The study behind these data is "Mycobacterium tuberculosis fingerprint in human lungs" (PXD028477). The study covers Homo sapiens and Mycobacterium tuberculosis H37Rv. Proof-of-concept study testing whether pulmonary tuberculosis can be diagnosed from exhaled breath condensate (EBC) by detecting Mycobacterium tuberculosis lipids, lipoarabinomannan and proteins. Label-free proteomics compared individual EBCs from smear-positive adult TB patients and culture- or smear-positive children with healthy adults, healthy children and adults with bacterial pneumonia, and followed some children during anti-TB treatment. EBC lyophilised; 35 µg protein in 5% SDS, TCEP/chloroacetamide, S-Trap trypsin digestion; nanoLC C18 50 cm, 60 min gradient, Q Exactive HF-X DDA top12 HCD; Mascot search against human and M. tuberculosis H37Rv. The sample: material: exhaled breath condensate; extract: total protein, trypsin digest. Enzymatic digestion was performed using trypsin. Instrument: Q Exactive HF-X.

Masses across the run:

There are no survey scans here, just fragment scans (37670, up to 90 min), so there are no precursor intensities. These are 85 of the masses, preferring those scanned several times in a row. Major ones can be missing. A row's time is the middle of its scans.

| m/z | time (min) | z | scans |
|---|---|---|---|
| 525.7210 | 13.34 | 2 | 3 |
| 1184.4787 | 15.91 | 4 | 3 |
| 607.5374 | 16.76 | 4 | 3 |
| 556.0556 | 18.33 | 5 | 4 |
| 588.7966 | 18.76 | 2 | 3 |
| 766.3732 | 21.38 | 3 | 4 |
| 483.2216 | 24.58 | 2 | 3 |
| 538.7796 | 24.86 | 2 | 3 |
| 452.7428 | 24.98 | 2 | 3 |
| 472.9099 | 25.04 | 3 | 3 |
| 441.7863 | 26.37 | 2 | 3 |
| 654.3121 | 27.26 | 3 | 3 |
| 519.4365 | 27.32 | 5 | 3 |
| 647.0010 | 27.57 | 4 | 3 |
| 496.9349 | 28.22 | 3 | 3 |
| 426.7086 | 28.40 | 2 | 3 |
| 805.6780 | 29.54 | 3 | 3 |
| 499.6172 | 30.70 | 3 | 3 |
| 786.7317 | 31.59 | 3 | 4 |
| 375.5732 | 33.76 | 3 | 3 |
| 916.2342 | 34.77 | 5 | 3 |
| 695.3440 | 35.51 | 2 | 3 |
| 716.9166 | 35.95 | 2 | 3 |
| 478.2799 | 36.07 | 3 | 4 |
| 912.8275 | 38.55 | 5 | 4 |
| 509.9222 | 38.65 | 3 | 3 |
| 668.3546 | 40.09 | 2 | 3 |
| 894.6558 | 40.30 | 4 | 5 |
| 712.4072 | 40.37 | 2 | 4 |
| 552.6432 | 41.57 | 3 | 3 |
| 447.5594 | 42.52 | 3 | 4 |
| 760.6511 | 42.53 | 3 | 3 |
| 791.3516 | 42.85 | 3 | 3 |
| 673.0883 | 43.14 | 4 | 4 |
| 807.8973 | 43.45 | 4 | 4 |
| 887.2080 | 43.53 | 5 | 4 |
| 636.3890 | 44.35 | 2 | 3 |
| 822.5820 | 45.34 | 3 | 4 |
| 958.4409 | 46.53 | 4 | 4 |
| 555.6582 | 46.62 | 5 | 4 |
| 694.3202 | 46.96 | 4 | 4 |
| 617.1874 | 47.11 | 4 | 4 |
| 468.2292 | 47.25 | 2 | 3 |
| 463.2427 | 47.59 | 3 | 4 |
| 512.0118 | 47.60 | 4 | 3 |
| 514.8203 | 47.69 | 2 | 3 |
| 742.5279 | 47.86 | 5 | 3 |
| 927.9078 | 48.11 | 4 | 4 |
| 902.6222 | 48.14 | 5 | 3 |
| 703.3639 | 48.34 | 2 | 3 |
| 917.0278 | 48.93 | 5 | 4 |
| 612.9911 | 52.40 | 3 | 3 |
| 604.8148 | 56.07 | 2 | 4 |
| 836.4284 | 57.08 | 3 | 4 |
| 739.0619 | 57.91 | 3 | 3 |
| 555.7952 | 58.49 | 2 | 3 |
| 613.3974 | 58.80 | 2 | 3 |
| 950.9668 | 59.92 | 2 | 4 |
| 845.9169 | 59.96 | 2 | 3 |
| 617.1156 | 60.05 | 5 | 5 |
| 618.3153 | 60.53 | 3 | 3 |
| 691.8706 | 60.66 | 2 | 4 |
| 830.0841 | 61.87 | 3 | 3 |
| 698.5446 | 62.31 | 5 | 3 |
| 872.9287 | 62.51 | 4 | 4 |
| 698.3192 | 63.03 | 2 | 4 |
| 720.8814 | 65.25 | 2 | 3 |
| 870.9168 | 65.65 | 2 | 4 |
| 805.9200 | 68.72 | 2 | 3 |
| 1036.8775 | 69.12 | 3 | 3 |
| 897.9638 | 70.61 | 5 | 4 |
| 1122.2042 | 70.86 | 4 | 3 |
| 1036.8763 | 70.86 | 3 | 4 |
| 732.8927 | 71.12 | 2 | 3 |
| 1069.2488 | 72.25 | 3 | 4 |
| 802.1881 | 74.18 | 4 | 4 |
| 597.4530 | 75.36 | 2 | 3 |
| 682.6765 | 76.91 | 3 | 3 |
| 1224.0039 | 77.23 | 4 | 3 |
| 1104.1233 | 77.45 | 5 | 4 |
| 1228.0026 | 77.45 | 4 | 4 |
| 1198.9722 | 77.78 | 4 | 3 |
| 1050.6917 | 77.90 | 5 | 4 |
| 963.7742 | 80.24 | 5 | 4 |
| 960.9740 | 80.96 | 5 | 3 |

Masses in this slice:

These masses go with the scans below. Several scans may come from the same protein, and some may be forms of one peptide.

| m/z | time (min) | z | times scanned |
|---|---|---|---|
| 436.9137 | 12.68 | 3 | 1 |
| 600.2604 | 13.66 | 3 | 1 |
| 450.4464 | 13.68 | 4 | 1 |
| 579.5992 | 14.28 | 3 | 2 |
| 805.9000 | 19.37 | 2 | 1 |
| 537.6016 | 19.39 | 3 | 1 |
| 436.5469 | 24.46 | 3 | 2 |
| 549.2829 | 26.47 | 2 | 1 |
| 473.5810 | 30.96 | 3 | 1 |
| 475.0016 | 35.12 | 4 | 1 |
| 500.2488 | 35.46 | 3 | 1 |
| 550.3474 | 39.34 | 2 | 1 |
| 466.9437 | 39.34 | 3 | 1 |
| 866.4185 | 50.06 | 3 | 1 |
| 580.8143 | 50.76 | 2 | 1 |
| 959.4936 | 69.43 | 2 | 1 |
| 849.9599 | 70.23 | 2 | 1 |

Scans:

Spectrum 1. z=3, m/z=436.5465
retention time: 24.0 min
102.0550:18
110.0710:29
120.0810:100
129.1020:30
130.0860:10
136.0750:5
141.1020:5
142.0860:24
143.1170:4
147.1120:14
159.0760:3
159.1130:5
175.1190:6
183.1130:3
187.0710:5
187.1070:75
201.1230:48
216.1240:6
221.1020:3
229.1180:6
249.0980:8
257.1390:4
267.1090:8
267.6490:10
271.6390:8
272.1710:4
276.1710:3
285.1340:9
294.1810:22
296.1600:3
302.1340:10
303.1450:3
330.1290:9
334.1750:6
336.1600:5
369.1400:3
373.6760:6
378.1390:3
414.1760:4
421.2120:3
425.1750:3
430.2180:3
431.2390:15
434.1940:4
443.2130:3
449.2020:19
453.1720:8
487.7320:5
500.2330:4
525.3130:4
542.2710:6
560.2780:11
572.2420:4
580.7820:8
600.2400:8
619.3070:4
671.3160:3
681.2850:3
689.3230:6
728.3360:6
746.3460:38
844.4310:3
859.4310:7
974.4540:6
Proposed peptide: FK(cm)DLGEEHFK 75%
Identified fragments:
147.1120  y1
294.1810  y2
431.2390  y3
216.1240  y3^2
560.2780  y4
689.3230  y5
746.3460  y6
373.6760  y6^2
859.4310  y7
430.2180  y7^2
974.4540  y8
487.7320  y8^2
580.7820  y9^2
334.1750  b2
449.2020  b3
619.3070  b5
129.1020  y1-18
130.0860  y1-17
276.1710  y2-18
542.2710  y4-18
271.6390  y4-18^2
671.3160  y5-18
336.1600  y5-18^2
728.3360  y6-18
159.0760  b2-17^2
187.0710  internal GE
201.1230  internal DL-28
229.1180  internal DL
249.0980  internal EH-18
257.1390  internal HF-28
267.1090  internal EH
285.1340  internal HF
302.1340  internal K(cm)D
414.1760  internal EHF
453.1720  internal GEEH
102.0550  Imm-E
110.0710  Imm-H
120.0810  Imm-F

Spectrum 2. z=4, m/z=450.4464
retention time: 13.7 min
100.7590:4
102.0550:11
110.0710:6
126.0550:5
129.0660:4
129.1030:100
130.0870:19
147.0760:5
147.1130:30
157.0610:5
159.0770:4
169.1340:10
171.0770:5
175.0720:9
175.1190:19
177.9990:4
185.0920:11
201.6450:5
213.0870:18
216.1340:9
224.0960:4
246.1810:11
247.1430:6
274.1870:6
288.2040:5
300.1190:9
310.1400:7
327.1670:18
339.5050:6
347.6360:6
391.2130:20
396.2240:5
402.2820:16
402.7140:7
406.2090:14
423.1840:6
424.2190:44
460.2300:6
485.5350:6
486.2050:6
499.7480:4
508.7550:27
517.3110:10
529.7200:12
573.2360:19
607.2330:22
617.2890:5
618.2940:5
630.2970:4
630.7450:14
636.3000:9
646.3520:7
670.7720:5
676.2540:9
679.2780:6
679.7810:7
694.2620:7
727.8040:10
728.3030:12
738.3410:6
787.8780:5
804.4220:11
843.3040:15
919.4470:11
Proposed peptide: ESKPPDSSKDEC(cys)MVK 85%
Identified fragments:
147.1130  y1
246.1810  y2
300.1190  y4^2
843.3040  y6
486.2050  y7^2
529.7200  y8^2
573.2360  y9^2
630.7450  y10^2
679.2780  y11^2
727.8040  y12^2
485.5350  y12^3
129.1030  y1-18
130.0870  y1-17
670.7720  y11-17^2
327.1670  b3-18
424.2190  b4-18
636.3000  b6-18
102.0550  a1
310.1400  internal PPD
679.7810  y11^2+i
728.3030  y12^2+i

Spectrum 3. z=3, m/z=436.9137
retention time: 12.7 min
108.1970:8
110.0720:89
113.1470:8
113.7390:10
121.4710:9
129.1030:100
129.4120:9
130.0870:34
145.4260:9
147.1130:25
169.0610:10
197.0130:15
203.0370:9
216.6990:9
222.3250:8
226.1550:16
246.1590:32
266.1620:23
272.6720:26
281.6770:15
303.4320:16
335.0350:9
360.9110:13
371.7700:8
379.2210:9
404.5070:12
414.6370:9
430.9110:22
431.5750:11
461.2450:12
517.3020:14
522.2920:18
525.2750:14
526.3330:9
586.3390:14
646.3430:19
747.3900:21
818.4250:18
Proposed peptide: HKPKATEEQLK 99%
Identified fragments:
147.1130  y1
517.3020  y4
646.3430  y5
747.3900  y6
818.4250  y7
522.2920  y9^2
586.3390  y10^2
266.1620  b2
246.1590  b4^2
281.6770  b5^2
461.2450  b8^2
525.2750  b9^2
129.1030  y1-18
130.0870  y1-17
272.6720  b5-18^2
430.9110  precursor-18^3
226.1550  internal KP
110.0720  Imm-H

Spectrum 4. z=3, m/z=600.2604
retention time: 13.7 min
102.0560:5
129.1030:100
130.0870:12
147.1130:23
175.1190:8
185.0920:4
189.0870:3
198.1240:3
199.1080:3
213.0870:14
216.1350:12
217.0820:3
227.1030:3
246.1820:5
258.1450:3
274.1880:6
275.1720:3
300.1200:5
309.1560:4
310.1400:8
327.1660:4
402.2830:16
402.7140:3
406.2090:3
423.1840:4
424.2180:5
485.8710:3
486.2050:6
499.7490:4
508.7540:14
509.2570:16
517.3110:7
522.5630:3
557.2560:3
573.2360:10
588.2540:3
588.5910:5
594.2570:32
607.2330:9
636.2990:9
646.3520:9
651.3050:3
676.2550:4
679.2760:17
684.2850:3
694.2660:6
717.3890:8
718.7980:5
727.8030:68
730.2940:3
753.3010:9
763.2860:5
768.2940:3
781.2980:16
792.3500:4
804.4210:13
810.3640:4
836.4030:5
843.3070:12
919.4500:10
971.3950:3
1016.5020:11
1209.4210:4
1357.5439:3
Same neutral mass as scan 2, in a different charge state and at about the same time. The peaks in common include scan 2's y1, y2, y4^2, y6, y7^2, y9^2, y11^2 and y12^2.
Proposed peptide: ESKPPDSSKDEC(cys)MVK 85%
Identified fragments:
147.1130  y1
246.1820  y2
300.1200  y4^2
843.3070  y6
971.3950  y7
486.2050  y7^2
573.2360  y9^2
1357.5439  y11
679.2760  y11^2
727.8030  y12^2
217.0820  b2
129.1030  y1-18
130.0870  y1-17
718.7980  y12-18^2
327.1660  b3-18
424.2180  b4-18
636.2990  b6-18
810.3640  b8-18
768.2940  b13-18^2
102.0560  a1
189.0870  a2
594.2570  precursor-18^3
310.1400  internal PPD

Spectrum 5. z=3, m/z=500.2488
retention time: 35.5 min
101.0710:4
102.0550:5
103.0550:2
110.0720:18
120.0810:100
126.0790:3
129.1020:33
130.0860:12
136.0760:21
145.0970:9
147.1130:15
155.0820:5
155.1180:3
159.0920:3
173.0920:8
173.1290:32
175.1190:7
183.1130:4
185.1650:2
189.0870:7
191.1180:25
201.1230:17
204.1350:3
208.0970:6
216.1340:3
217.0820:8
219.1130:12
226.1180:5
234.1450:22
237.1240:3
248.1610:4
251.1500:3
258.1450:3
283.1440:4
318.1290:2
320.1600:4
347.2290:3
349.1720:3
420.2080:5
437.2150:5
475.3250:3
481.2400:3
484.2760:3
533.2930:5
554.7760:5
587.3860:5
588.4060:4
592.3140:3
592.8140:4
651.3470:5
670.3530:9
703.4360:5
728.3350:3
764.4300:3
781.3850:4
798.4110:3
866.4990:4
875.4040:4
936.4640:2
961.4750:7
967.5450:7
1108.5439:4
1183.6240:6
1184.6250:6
Proposed peptide: FATAFYQHLADSK 99%
Identified fragments:
147.1130  y1
234.1450  y2
349.1720  y3
420.2080  y4
533.2930  y5
670.3530  y6
798.4110  y7
961.4750  y8
481.2400  y8^2
1108.5439  y9
554.7760  y9^2
219.1130  b2
320.1600  b3
129.1020  y1-18
130.0860  y1-17
216.1340  y2-18
258.1450  y5-18^2
781.3850  y7-17
191.1180  a2
145.0970  internal AT-28
155.0820  internal AT-18
173.0920  internal AT
251.1500  internal HL
437.2150  internal HLAD
101.0710  Imm-Q
110.0720  Imm-H
120.0810  Imm-F
136.0760  Imm-Y

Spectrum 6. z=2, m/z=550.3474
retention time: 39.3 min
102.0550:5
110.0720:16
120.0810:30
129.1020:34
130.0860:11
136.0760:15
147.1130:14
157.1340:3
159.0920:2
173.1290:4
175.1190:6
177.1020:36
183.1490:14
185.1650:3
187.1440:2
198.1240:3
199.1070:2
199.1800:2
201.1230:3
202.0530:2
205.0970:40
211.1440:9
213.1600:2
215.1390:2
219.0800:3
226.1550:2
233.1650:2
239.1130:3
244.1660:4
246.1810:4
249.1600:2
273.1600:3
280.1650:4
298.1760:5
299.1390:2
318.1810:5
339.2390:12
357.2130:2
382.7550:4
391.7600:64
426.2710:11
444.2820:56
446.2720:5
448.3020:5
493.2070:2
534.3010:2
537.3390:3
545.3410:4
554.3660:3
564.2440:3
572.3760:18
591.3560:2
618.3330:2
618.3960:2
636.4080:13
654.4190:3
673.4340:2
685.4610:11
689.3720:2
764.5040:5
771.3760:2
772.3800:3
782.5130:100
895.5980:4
Proposed peptide: GFIPLKPTVK 99%
From: Alpha-2-macroglobulin (A2M, P01023) (or a close relative)
Identified fragments:
147.1130  y1
246.1810  y2
444.2820  y4
572.3760  y5
685.4610  y6
782.5130  y7
391.7600  y7^2
895.5980  y8
448.3020  y8^2
205.0970  b2
318.1810  b3
129.1020  y1-18
130.0860  y1-17
426.2710  y4-18
554.3660  y5-18
764.5040  y7-18
382.7550  y7-18^2
177.1020  a2
173.1290  internal TV-28
183.1490  internal IP-28
199.1070  internal PT
201.1230  internal TV
211.1440  internal IP
226.1550  internal KP
280.1650  internal PTV-18
298.1760  internal PTV
339.2390  internal PLK
537.3390  internal PLKPT
636.4080  internal PLKPTV
120.0810  Imm-F

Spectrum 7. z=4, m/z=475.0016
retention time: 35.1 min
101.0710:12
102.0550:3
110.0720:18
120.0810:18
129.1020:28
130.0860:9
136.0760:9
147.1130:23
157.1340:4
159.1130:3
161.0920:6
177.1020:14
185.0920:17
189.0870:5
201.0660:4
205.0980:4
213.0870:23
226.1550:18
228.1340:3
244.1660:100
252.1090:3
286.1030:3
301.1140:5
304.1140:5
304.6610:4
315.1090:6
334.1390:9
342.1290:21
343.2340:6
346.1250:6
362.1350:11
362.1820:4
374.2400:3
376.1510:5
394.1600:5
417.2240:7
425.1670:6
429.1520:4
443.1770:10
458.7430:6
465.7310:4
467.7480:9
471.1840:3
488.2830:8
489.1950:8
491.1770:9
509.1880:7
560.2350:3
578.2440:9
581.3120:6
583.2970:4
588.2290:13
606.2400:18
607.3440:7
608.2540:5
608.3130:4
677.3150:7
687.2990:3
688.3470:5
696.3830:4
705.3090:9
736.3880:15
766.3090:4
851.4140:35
Proposed peptide: GFQHLLHTLNQPNHQL 85%
Identified fragments:
608.3130  y5
304.6610  y5^2
205.0980  b2
583.2970  b5
696.3830  b6
417.2240  b7^2
467.7480  b8^2
581.3120  b10^2
458.7430  b8-18^2
177.1020  a2
101.0710  Imm-Q
110.0720  Imm-H
120.0810  Imm-F

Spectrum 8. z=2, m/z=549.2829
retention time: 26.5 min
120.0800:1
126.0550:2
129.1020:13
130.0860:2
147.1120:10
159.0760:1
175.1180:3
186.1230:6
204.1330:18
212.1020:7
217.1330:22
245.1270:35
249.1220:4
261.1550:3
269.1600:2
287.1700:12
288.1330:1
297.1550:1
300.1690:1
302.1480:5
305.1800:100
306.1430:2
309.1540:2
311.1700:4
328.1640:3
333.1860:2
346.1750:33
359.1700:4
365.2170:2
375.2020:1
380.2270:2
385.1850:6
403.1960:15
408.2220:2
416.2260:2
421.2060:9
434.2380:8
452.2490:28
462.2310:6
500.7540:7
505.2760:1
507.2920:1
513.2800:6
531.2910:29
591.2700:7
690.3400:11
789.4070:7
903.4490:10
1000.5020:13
Proposed peptide: PPNVVEESAR 90%
From: Alpha-2-macroglobulin (A2M, P01023)
Identified fragments:
175.1180  y1
333.1860  y3
462.2310  y4
591.2700  y5
690.3400  y6
789.4070  y7
903.4490  y8
1000.5020  y9
500.7540  y9^2
309.1540  b3
408.2220  b4
507.2920  b5
380.2270  a4

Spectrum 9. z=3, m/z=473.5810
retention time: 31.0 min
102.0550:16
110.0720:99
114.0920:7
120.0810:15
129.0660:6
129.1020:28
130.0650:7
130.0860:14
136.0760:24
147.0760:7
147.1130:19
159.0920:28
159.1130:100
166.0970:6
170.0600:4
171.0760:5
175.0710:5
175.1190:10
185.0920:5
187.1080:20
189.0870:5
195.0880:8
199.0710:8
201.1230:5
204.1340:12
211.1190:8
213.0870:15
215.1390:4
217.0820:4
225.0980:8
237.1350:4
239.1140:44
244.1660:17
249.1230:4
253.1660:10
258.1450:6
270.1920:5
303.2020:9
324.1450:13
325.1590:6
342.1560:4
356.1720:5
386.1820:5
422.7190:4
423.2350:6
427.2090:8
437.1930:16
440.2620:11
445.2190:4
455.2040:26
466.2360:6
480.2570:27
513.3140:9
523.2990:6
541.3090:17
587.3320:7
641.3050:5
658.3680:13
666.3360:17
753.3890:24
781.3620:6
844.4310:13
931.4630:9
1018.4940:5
Proposed peptide: LSSLSSLGDSAPER 60%
From: Rho guanine nucleotide exchange factor 11 (ARHGEF11, O15085), if the peptide is right
Identified fragments:
175.1190  y1
844.4310  y8
422.7190  y8^2
931.4630  y9
466.2360  y9^2
1018.4940  y10
201.1230  b2

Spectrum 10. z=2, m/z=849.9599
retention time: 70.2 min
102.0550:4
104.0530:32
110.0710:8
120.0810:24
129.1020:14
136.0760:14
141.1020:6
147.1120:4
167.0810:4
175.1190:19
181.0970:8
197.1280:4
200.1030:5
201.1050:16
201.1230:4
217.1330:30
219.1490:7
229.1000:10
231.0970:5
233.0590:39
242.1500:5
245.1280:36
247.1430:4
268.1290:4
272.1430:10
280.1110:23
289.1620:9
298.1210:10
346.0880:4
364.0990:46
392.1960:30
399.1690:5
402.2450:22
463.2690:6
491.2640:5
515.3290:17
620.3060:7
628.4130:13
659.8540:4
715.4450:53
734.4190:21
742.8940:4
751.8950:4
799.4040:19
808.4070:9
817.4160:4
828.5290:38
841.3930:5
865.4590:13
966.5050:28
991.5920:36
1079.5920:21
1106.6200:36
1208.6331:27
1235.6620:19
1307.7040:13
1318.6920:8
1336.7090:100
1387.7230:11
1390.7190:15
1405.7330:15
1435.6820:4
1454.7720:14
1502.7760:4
Proposed peptide: PFFVELTMPYSVIR 90%
From: Alpha-2-macroglobulin (A2M, P01023) (or a close relative)
Identified fragments:
175.1190  y1
734.4190  y6
865.4590  y7
966.5050  y8
1079.5920  y9
1208.6331  y10
1307.7040  y11
1454.7720  y12
245.1280  b2
392.1960  b3
491.2640  b4
620.3060  b5
217.1330  a2
463.2690  a4
102.0550  Imm-E
104.0530  Imm-M
120.0810  Imm-F
136.0760  Imm-Y

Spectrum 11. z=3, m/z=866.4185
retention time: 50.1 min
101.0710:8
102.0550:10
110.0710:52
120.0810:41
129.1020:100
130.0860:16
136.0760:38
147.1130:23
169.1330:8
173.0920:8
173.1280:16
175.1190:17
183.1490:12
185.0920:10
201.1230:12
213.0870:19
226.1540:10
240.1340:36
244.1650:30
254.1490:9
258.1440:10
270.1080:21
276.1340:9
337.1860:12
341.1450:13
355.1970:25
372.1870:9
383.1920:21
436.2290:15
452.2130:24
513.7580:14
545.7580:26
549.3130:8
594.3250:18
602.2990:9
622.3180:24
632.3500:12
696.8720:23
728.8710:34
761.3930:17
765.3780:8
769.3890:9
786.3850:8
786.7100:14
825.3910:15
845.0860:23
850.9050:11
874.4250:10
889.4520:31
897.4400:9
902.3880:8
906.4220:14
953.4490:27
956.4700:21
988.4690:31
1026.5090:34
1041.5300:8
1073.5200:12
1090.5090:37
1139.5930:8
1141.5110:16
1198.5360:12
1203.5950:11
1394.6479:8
Proposed peptide: (pyro)-QKPDGIFQEDGPVIHQEM(ox)IGGFR 99%
Identified fragments:
175.1190  y1
436.2290  y4
549.3130  y5
825.3910  y7
953.4490  y8
1090.5090  y9
545.7580  y9^2
1203.5950  y10
602.2990  y10^2
728.8710  y13^2
786.3850  y14^2
850.9050  y15^2
988.4690  y17^2
1073.5200  y19^2
786.7100  y21^3
240.1340  b2
337.1860  b3
452.2130  b4
622.3180  b6
769.3890  b7
897.4400  b8
1141.5110  b10
1198.5360  b11
1394.6479  b13
632.3500  y6-64
761.3930  y7-64
889.4520  y8-64
1026.5090  y9-64
513.7580  y9-64^2
1139.5930  y10-64
696.8720  y13-64^2
906.4220  y16-17^2
956.4700  y17-64^2
594.3250  a6
845.0860  precursor-64^3
185.0920  internal PD-28
213.0870  internal PD
226.1540  internal KP
254.1490  internal GPV
270.1080  internal PDG
276.1340  internal FQ
383.1920  internal PDGI
101.0710  Imm-Q
102.0550  Imm-E
110.0710  Imm-H
120.0810  Imm-F

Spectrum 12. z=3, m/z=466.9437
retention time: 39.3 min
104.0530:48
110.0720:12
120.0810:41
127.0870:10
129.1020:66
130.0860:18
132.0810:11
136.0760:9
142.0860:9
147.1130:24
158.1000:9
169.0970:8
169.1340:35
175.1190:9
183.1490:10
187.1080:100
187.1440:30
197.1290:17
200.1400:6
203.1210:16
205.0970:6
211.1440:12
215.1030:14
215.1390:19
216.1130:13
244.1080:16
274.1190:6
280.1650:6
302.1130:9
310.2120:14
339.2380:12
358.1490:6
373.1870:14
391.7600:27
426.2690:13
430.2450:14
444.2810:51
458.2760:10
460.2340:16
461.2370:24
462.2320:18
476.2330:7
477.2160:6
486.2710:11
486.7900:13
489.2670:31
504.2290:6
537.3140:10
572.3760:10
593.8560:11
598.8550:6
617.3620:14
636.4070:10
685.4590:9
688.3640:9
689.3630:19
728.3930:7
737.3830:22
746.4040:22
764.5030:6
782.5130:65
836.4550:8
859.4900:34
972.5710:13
Against scan 6, this peptide measures about 299.13 Da heavier. Shared peaks include that scan's y1, y4, y5, y6, y7 and y7^2. Moved by the same mass: scan 6's b2 to 504.2290 (b5 here).
Proposed peptide: MVS(-h2o)GFIPLKPTVK 75%
From: Alpha-2-macroglobulin (A2M, P01023) (or a close relative), if the peptide is right
Identified fragments:
147.1130  y1
444.2810  y4
572.3760  y5
685.4590  y6
782.5130  y7
391.7600  y7^2
504.2290  b5
129.1020  y1-18
130.0860  y1-17
426.2690  y4-18
764.5030  y7-18
203.1210  a2
476.2330  a5
274.1190  internal S(-h2o)GF
339.2380  internal PLK
373.1870  internal VS(-h2o)GF
636.4070  internal PLKPTV
104.0530  Imm-M
120.0810  Imm-F

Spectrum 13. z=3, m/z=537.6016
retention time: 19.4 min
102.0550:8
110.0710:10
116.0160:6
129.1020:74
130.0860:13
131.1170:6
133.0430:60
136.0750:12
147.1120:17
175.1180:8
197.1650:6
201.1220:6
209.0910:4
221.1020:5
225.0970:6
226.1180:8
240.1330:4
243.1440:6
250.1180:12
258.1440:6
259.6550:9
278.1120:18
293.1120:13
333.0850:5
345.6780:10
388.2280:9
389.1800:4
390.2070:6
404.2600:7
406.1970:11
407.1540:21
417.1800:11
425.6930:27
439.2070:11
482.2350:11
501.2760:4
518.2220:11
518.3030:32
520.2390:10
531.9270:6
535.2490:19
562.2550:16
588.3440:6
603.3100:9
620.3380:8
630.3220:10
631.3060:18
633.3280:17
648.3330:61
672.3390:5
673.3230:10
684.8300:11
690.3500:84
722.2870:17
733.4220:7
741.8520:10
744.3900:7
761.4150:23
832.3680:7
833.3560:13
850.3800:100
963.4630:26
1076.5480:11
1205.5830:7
Proposed peptide: KNYELLC(cam)GDNTRK 99%
Identified fragments:
147.1120  y1
404.2600  y3
518.3030  y4
259.6550  y4^2
633.3280  y5
690.3500  y6
345.6780  y6^2
850.3800  y7
425.6930  y7^2
963.4630  y8
482.2350  y8^2
1076.5480  y9
1205.5830  y10
684.8300  y11^2
741.8520  y12^2
243.1440  b2
535.2490  b4
648.3330  b5
761.4150  b6
129.1020  y1-18
130.0860  y1-17
501.2760  y4-17
672.3390  y6-18
673.3230  y6-17
832.3680  y7-18
833.3560  y7-17
417.1800  y7-17^2
226.1180  b2-17
389.1800  b3-17
518.2220  b4-17
630.3220  b5-18
631.3060  b5-17
744.3900  b6-17
620.3380  a5
733.4220  a6
531.9270  precursor-17^3
250.1180  internal NY-28
278.1120  internal NY
293.1120  internal YE
333.0850  internal C(cam)GD
406.1970  internal YEL
407.1540  internal NYE
520.2390  internal NYEL
102.0550  Imm-E
133.0430  Imm-C(cam)
136.0750  Imm-Y

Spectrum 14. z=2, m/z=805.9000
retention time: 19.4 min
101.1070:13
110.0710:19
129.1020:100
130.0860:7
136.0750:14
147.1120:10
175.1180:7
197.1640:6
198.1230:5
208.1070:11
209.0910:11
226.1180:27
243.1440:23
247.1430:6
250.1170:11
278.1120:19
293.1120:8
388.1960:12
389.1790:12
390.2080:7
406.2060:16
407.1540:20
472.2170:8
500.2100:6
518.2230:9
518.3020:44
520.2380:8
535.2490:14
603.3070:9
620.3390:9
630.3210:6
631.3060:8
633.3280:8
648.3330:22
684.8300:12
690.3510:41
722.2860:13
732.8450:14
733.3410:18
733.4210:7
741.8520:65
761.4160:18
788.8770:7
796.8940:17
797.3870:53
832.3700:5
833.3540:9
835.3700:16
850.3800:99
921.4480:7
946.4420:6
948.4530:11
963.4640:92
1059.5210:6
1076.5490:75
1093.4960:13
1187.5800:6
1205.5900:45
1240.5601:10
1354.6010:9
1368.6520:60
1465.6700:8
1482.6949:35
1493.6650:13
Same neutral mass as scan 13, at another charge and at about the same time. The peaks in common include that scan's y5, y6, y7, y8, y9, y10, y11^2 and y12^2.
Proposed peptide: KNYELLC(cam)GDNTRK 99%
Identified fragments:
147.1120  y1
518.3020  y4
633.3280  y5
690.3510  y6
850.3800  y7
963.4640  y8
1076.5490  y9
1205.5900  y10
1368.6520  y11
684.8300  y11^2
1482.6949  y12
741.8520  y12^2
243.1440  b2
406.2060  b3
535.2490  b4
648.3330  b5
761.4160  b6
921.4480  b7
1093.4960  b9
732.8450  b12^2
129.1020  y1-18
130.0860  y1-17
832.3700  y7-18
833.3540  y7-17
946.4420  y8-17
1059.5210  y9-17
1187.5800  y10-18
1465.6700  y12-17
733.3410  y12-17^2
226.1180  b2-17
388.1960  b3-18
389.1790  b3-17
518.2230  b4-17
630.3210  b5-18
631.3060  b5-17
101.1070  a1
620.3390  a5
733.4210  a6
796.8940  precursor-18^2
797.3870  precursor-17^2
250.1170  internal NY-28
278.1120  internal NY
293.1120  internal YE
407.1540  internal NYE
520.2380  internal NYEL
136.0750  Imm-Y

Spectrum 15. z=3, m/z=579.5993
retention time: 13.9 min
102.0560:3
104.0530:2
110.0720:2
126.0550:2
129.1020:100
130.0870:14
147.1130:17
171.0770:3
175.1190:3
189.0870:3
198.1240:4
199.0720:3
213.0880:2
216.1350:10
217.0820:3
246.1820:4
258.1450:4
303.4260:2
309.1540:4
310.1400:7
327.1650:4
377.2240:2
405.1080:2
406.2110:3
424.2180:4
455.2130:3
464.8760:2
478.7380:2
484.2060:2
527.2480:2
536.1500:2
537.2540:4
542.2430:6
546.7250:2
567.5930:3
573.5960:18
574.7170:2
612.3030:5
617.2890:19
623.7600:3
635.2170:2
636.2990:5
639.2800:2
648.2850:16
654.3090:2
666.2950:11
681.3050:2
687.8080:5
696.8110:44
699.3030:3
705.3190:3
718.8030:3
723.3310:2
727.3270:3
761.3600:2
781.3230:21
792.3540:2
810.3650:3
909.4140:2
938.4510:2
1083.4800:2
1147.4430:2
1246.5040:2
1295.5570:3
Compared with scan 2, the neutral mass is about 61.98 Da lighter. Recurring here: scan 2's y1 and y2. Shifted by that mass, divided by the ion's charge: that scan's y6 to 781.3230, y7^2 to 455.2130, y9^2 to 542.2430, y11^2 to 648.2850, y12^2 to 696.8110.
Proposed peptide: ESKPPDSSKDEC(cam)MVK 99%
Identified fragments:
147.1130  y1
246.1820  y2
377.2240  y3
537.2540  y4
666.2950  y5
781.3230  y6
909.4140  y7
455.2130  y7^2
1083.4800  y9
542.2430  y9^2
1295.5570  y11
648.2850  y11^2
696.8110  y12^2
464.8760  y12^3
217.0820  b2
654.3090  b6
478.7380  b9^2
129.1020  y1-18
130.0870  y1-17
639.2800  y11-18^2
687.8080  y12-18^2
199.0720  b2-18
327.1650  b3-18
424.2180  b4-18
636.2990  b6-18
723.3310  b7-18
810.3650  b8-18
938.4510  b9-18
527.2480  b10-18^2
102.0560  a1
189.0870  a2
573.5960  precursor-18^3
198.1240  internal SK-18
213.0880  internal PD
216.1350  internal SK
310.1400  internal PPD
405.1080  internal DEC(cam)
484.2060  internal PPDSS
536.1500  internal DEC(cam)M
612.3030  internal PPDSSK
104.0530  Imm-M

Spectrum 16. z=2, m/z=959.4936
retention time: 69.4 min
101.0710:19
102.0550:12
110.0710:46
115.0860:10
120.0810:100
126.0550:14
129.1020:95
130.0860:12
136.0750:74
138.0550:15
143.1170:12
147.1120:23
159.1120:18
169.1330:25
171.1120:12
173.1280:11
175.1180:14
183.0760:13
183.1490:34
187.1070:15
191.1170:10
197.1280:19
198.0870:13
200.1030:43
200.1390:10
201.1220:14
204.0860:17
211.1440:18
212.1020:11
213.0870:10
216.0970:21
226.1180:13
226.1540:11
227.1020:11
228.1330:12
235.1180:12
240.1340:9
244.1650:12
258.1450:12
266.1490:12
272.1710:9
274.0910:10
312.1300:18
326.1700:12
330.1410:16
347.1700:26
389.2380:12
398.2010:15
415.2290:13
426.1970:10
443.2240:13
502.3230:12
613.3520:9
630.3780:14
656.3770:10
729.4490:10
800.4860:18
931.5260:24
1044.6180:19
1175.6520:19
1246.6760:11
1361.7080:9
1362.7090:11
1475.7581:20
Proposed peptide: GGTNINDAMLMAVQLLEK 99%
Identified fragments:
147.1120  y1
389.2380  y3
502.3230  y4
630.3780  y5
729.4490  y6
800.4860  y7
931.5260  y8
1044.6180  y9
1175.6520  y10
1246.6760  y11
1361.7080  y12
1475.7581  y13
216.0970  b3
330.1410  b4
443.2240  b5
129.1020  y1-18
130.0860  y1-17
258.1450  y2-18
613.3520  y5-17
198.0870  b3-18
312.1300  b4-18
426.1970  b5-17
415.2290  a5
101.0710  Imm-Q
102.0550  Imm-E
1362.7090  y12+i

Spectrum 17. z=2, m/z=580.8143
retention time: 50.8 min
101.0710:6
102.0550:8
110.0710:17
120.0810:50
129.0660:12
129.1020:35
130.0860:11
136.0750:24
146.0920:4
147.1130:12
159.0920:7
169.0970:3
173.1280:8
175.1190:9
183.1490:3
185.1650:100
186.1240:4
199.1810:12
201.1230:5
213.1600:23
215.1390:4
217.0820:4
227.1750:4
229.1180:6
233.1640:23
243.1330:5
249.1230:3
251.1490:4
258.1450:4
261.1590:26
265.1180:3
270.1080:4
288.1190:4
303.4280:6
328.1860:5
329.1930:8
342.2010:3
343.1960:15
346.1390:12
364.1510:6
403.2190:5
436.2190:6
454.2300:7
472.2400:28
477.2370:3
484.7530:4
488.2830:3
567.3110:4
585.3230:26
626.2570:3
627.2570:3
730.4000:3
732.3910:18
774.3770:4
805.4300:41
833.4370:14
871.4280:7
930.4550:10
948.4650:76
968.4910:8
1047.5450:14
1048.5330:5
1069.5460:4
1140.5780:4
Proposed peptide: LVDTFLED(-h2o)VK 85%
Identified fragments:
147.1130  y1
343.1960  y3
472.2400  y4
585.3230  y5
732.3910  y6
833.4370  y7
948.4650  y8
1047.5450  y9
213.1600  b2
328.1860  b3
129.1020  y1-18
130.0860  y1-17
454.2300  y4-18
567.3110  y5-18
930.4550  y8-18
185.1650  a2
215.1390  internal LE-28
217.0820  internal DT
233.1640  internal FL-28
243.1330  internal LE
249.1230  internal TF
261.1590  internal FL
346.1390  internal DTF-18
364.1510  internal DTF
477.2370  internal DTFL
102.0550  Imm-E
120.0810  Imm-F

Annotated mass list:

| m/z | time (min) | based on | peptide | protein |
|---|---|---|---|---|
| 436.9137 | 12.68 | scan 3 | HKPKATEEQLK | - |
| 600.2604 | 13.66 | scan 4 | ESKPPDSSKDEC(cys)MVK | - |
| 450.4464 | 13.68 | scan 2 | ESKPPDSSKDEC(cys)MVK | - |
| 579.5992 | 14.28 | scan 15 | ESKPPDSSKDEC(cam)MVK | - |
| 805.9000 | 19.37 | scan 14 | KNYELLC(cam)GDNTRK | - |
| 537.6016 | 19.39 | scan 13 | KNYELLC(cam)GDNTRK | - |
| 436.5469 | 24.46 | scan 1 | FK(cm)DLGEEHFK (uncertain) | - |
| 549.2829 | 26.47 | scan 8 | PPNVVEESAR | A2M |
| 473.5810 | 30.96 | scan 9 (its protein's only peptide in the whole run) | LSSLSSLGDSAPER (uncertain) | ARHGEF11, if the peptide is right (rests on one peptide) |
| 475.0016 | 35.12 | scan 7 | GFQHLLHTLNQPNHQL | - |
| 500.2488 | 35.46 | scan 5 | FATAFYQHLADSK | - |
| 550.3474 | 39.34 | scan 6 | GFIPLKPTVK | A2M (or a close relative) |
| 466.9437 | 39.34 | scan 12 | MVS(-h2o)GFIPLKPTVK (uncertain) | A2M (or a close relative), if the peptide is right |
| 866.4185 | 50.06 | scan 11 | (pyro)-QKPDGIFQEDGPVIHQEM(ox)IGGFR | - |
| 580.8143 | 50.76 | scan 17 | LVDTFLED(-h2o)VK | - |
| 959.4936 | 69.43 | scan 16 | GGTNINDAMLMAVQLLEK | - |
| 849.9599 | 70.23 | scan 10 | PFFVELTMPYSVIR | A2M (or a close relative) |

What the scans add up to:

- Scans 6, 8 and 10: 3 peptides of Alpha-2-macroglobulin (A2M, P01023). These scans cover residues 791-804, 936-945 and 1388-1397 of its 1474 residues. 2 of the peptides could also come from a close relative. Scan 12 may belong here too.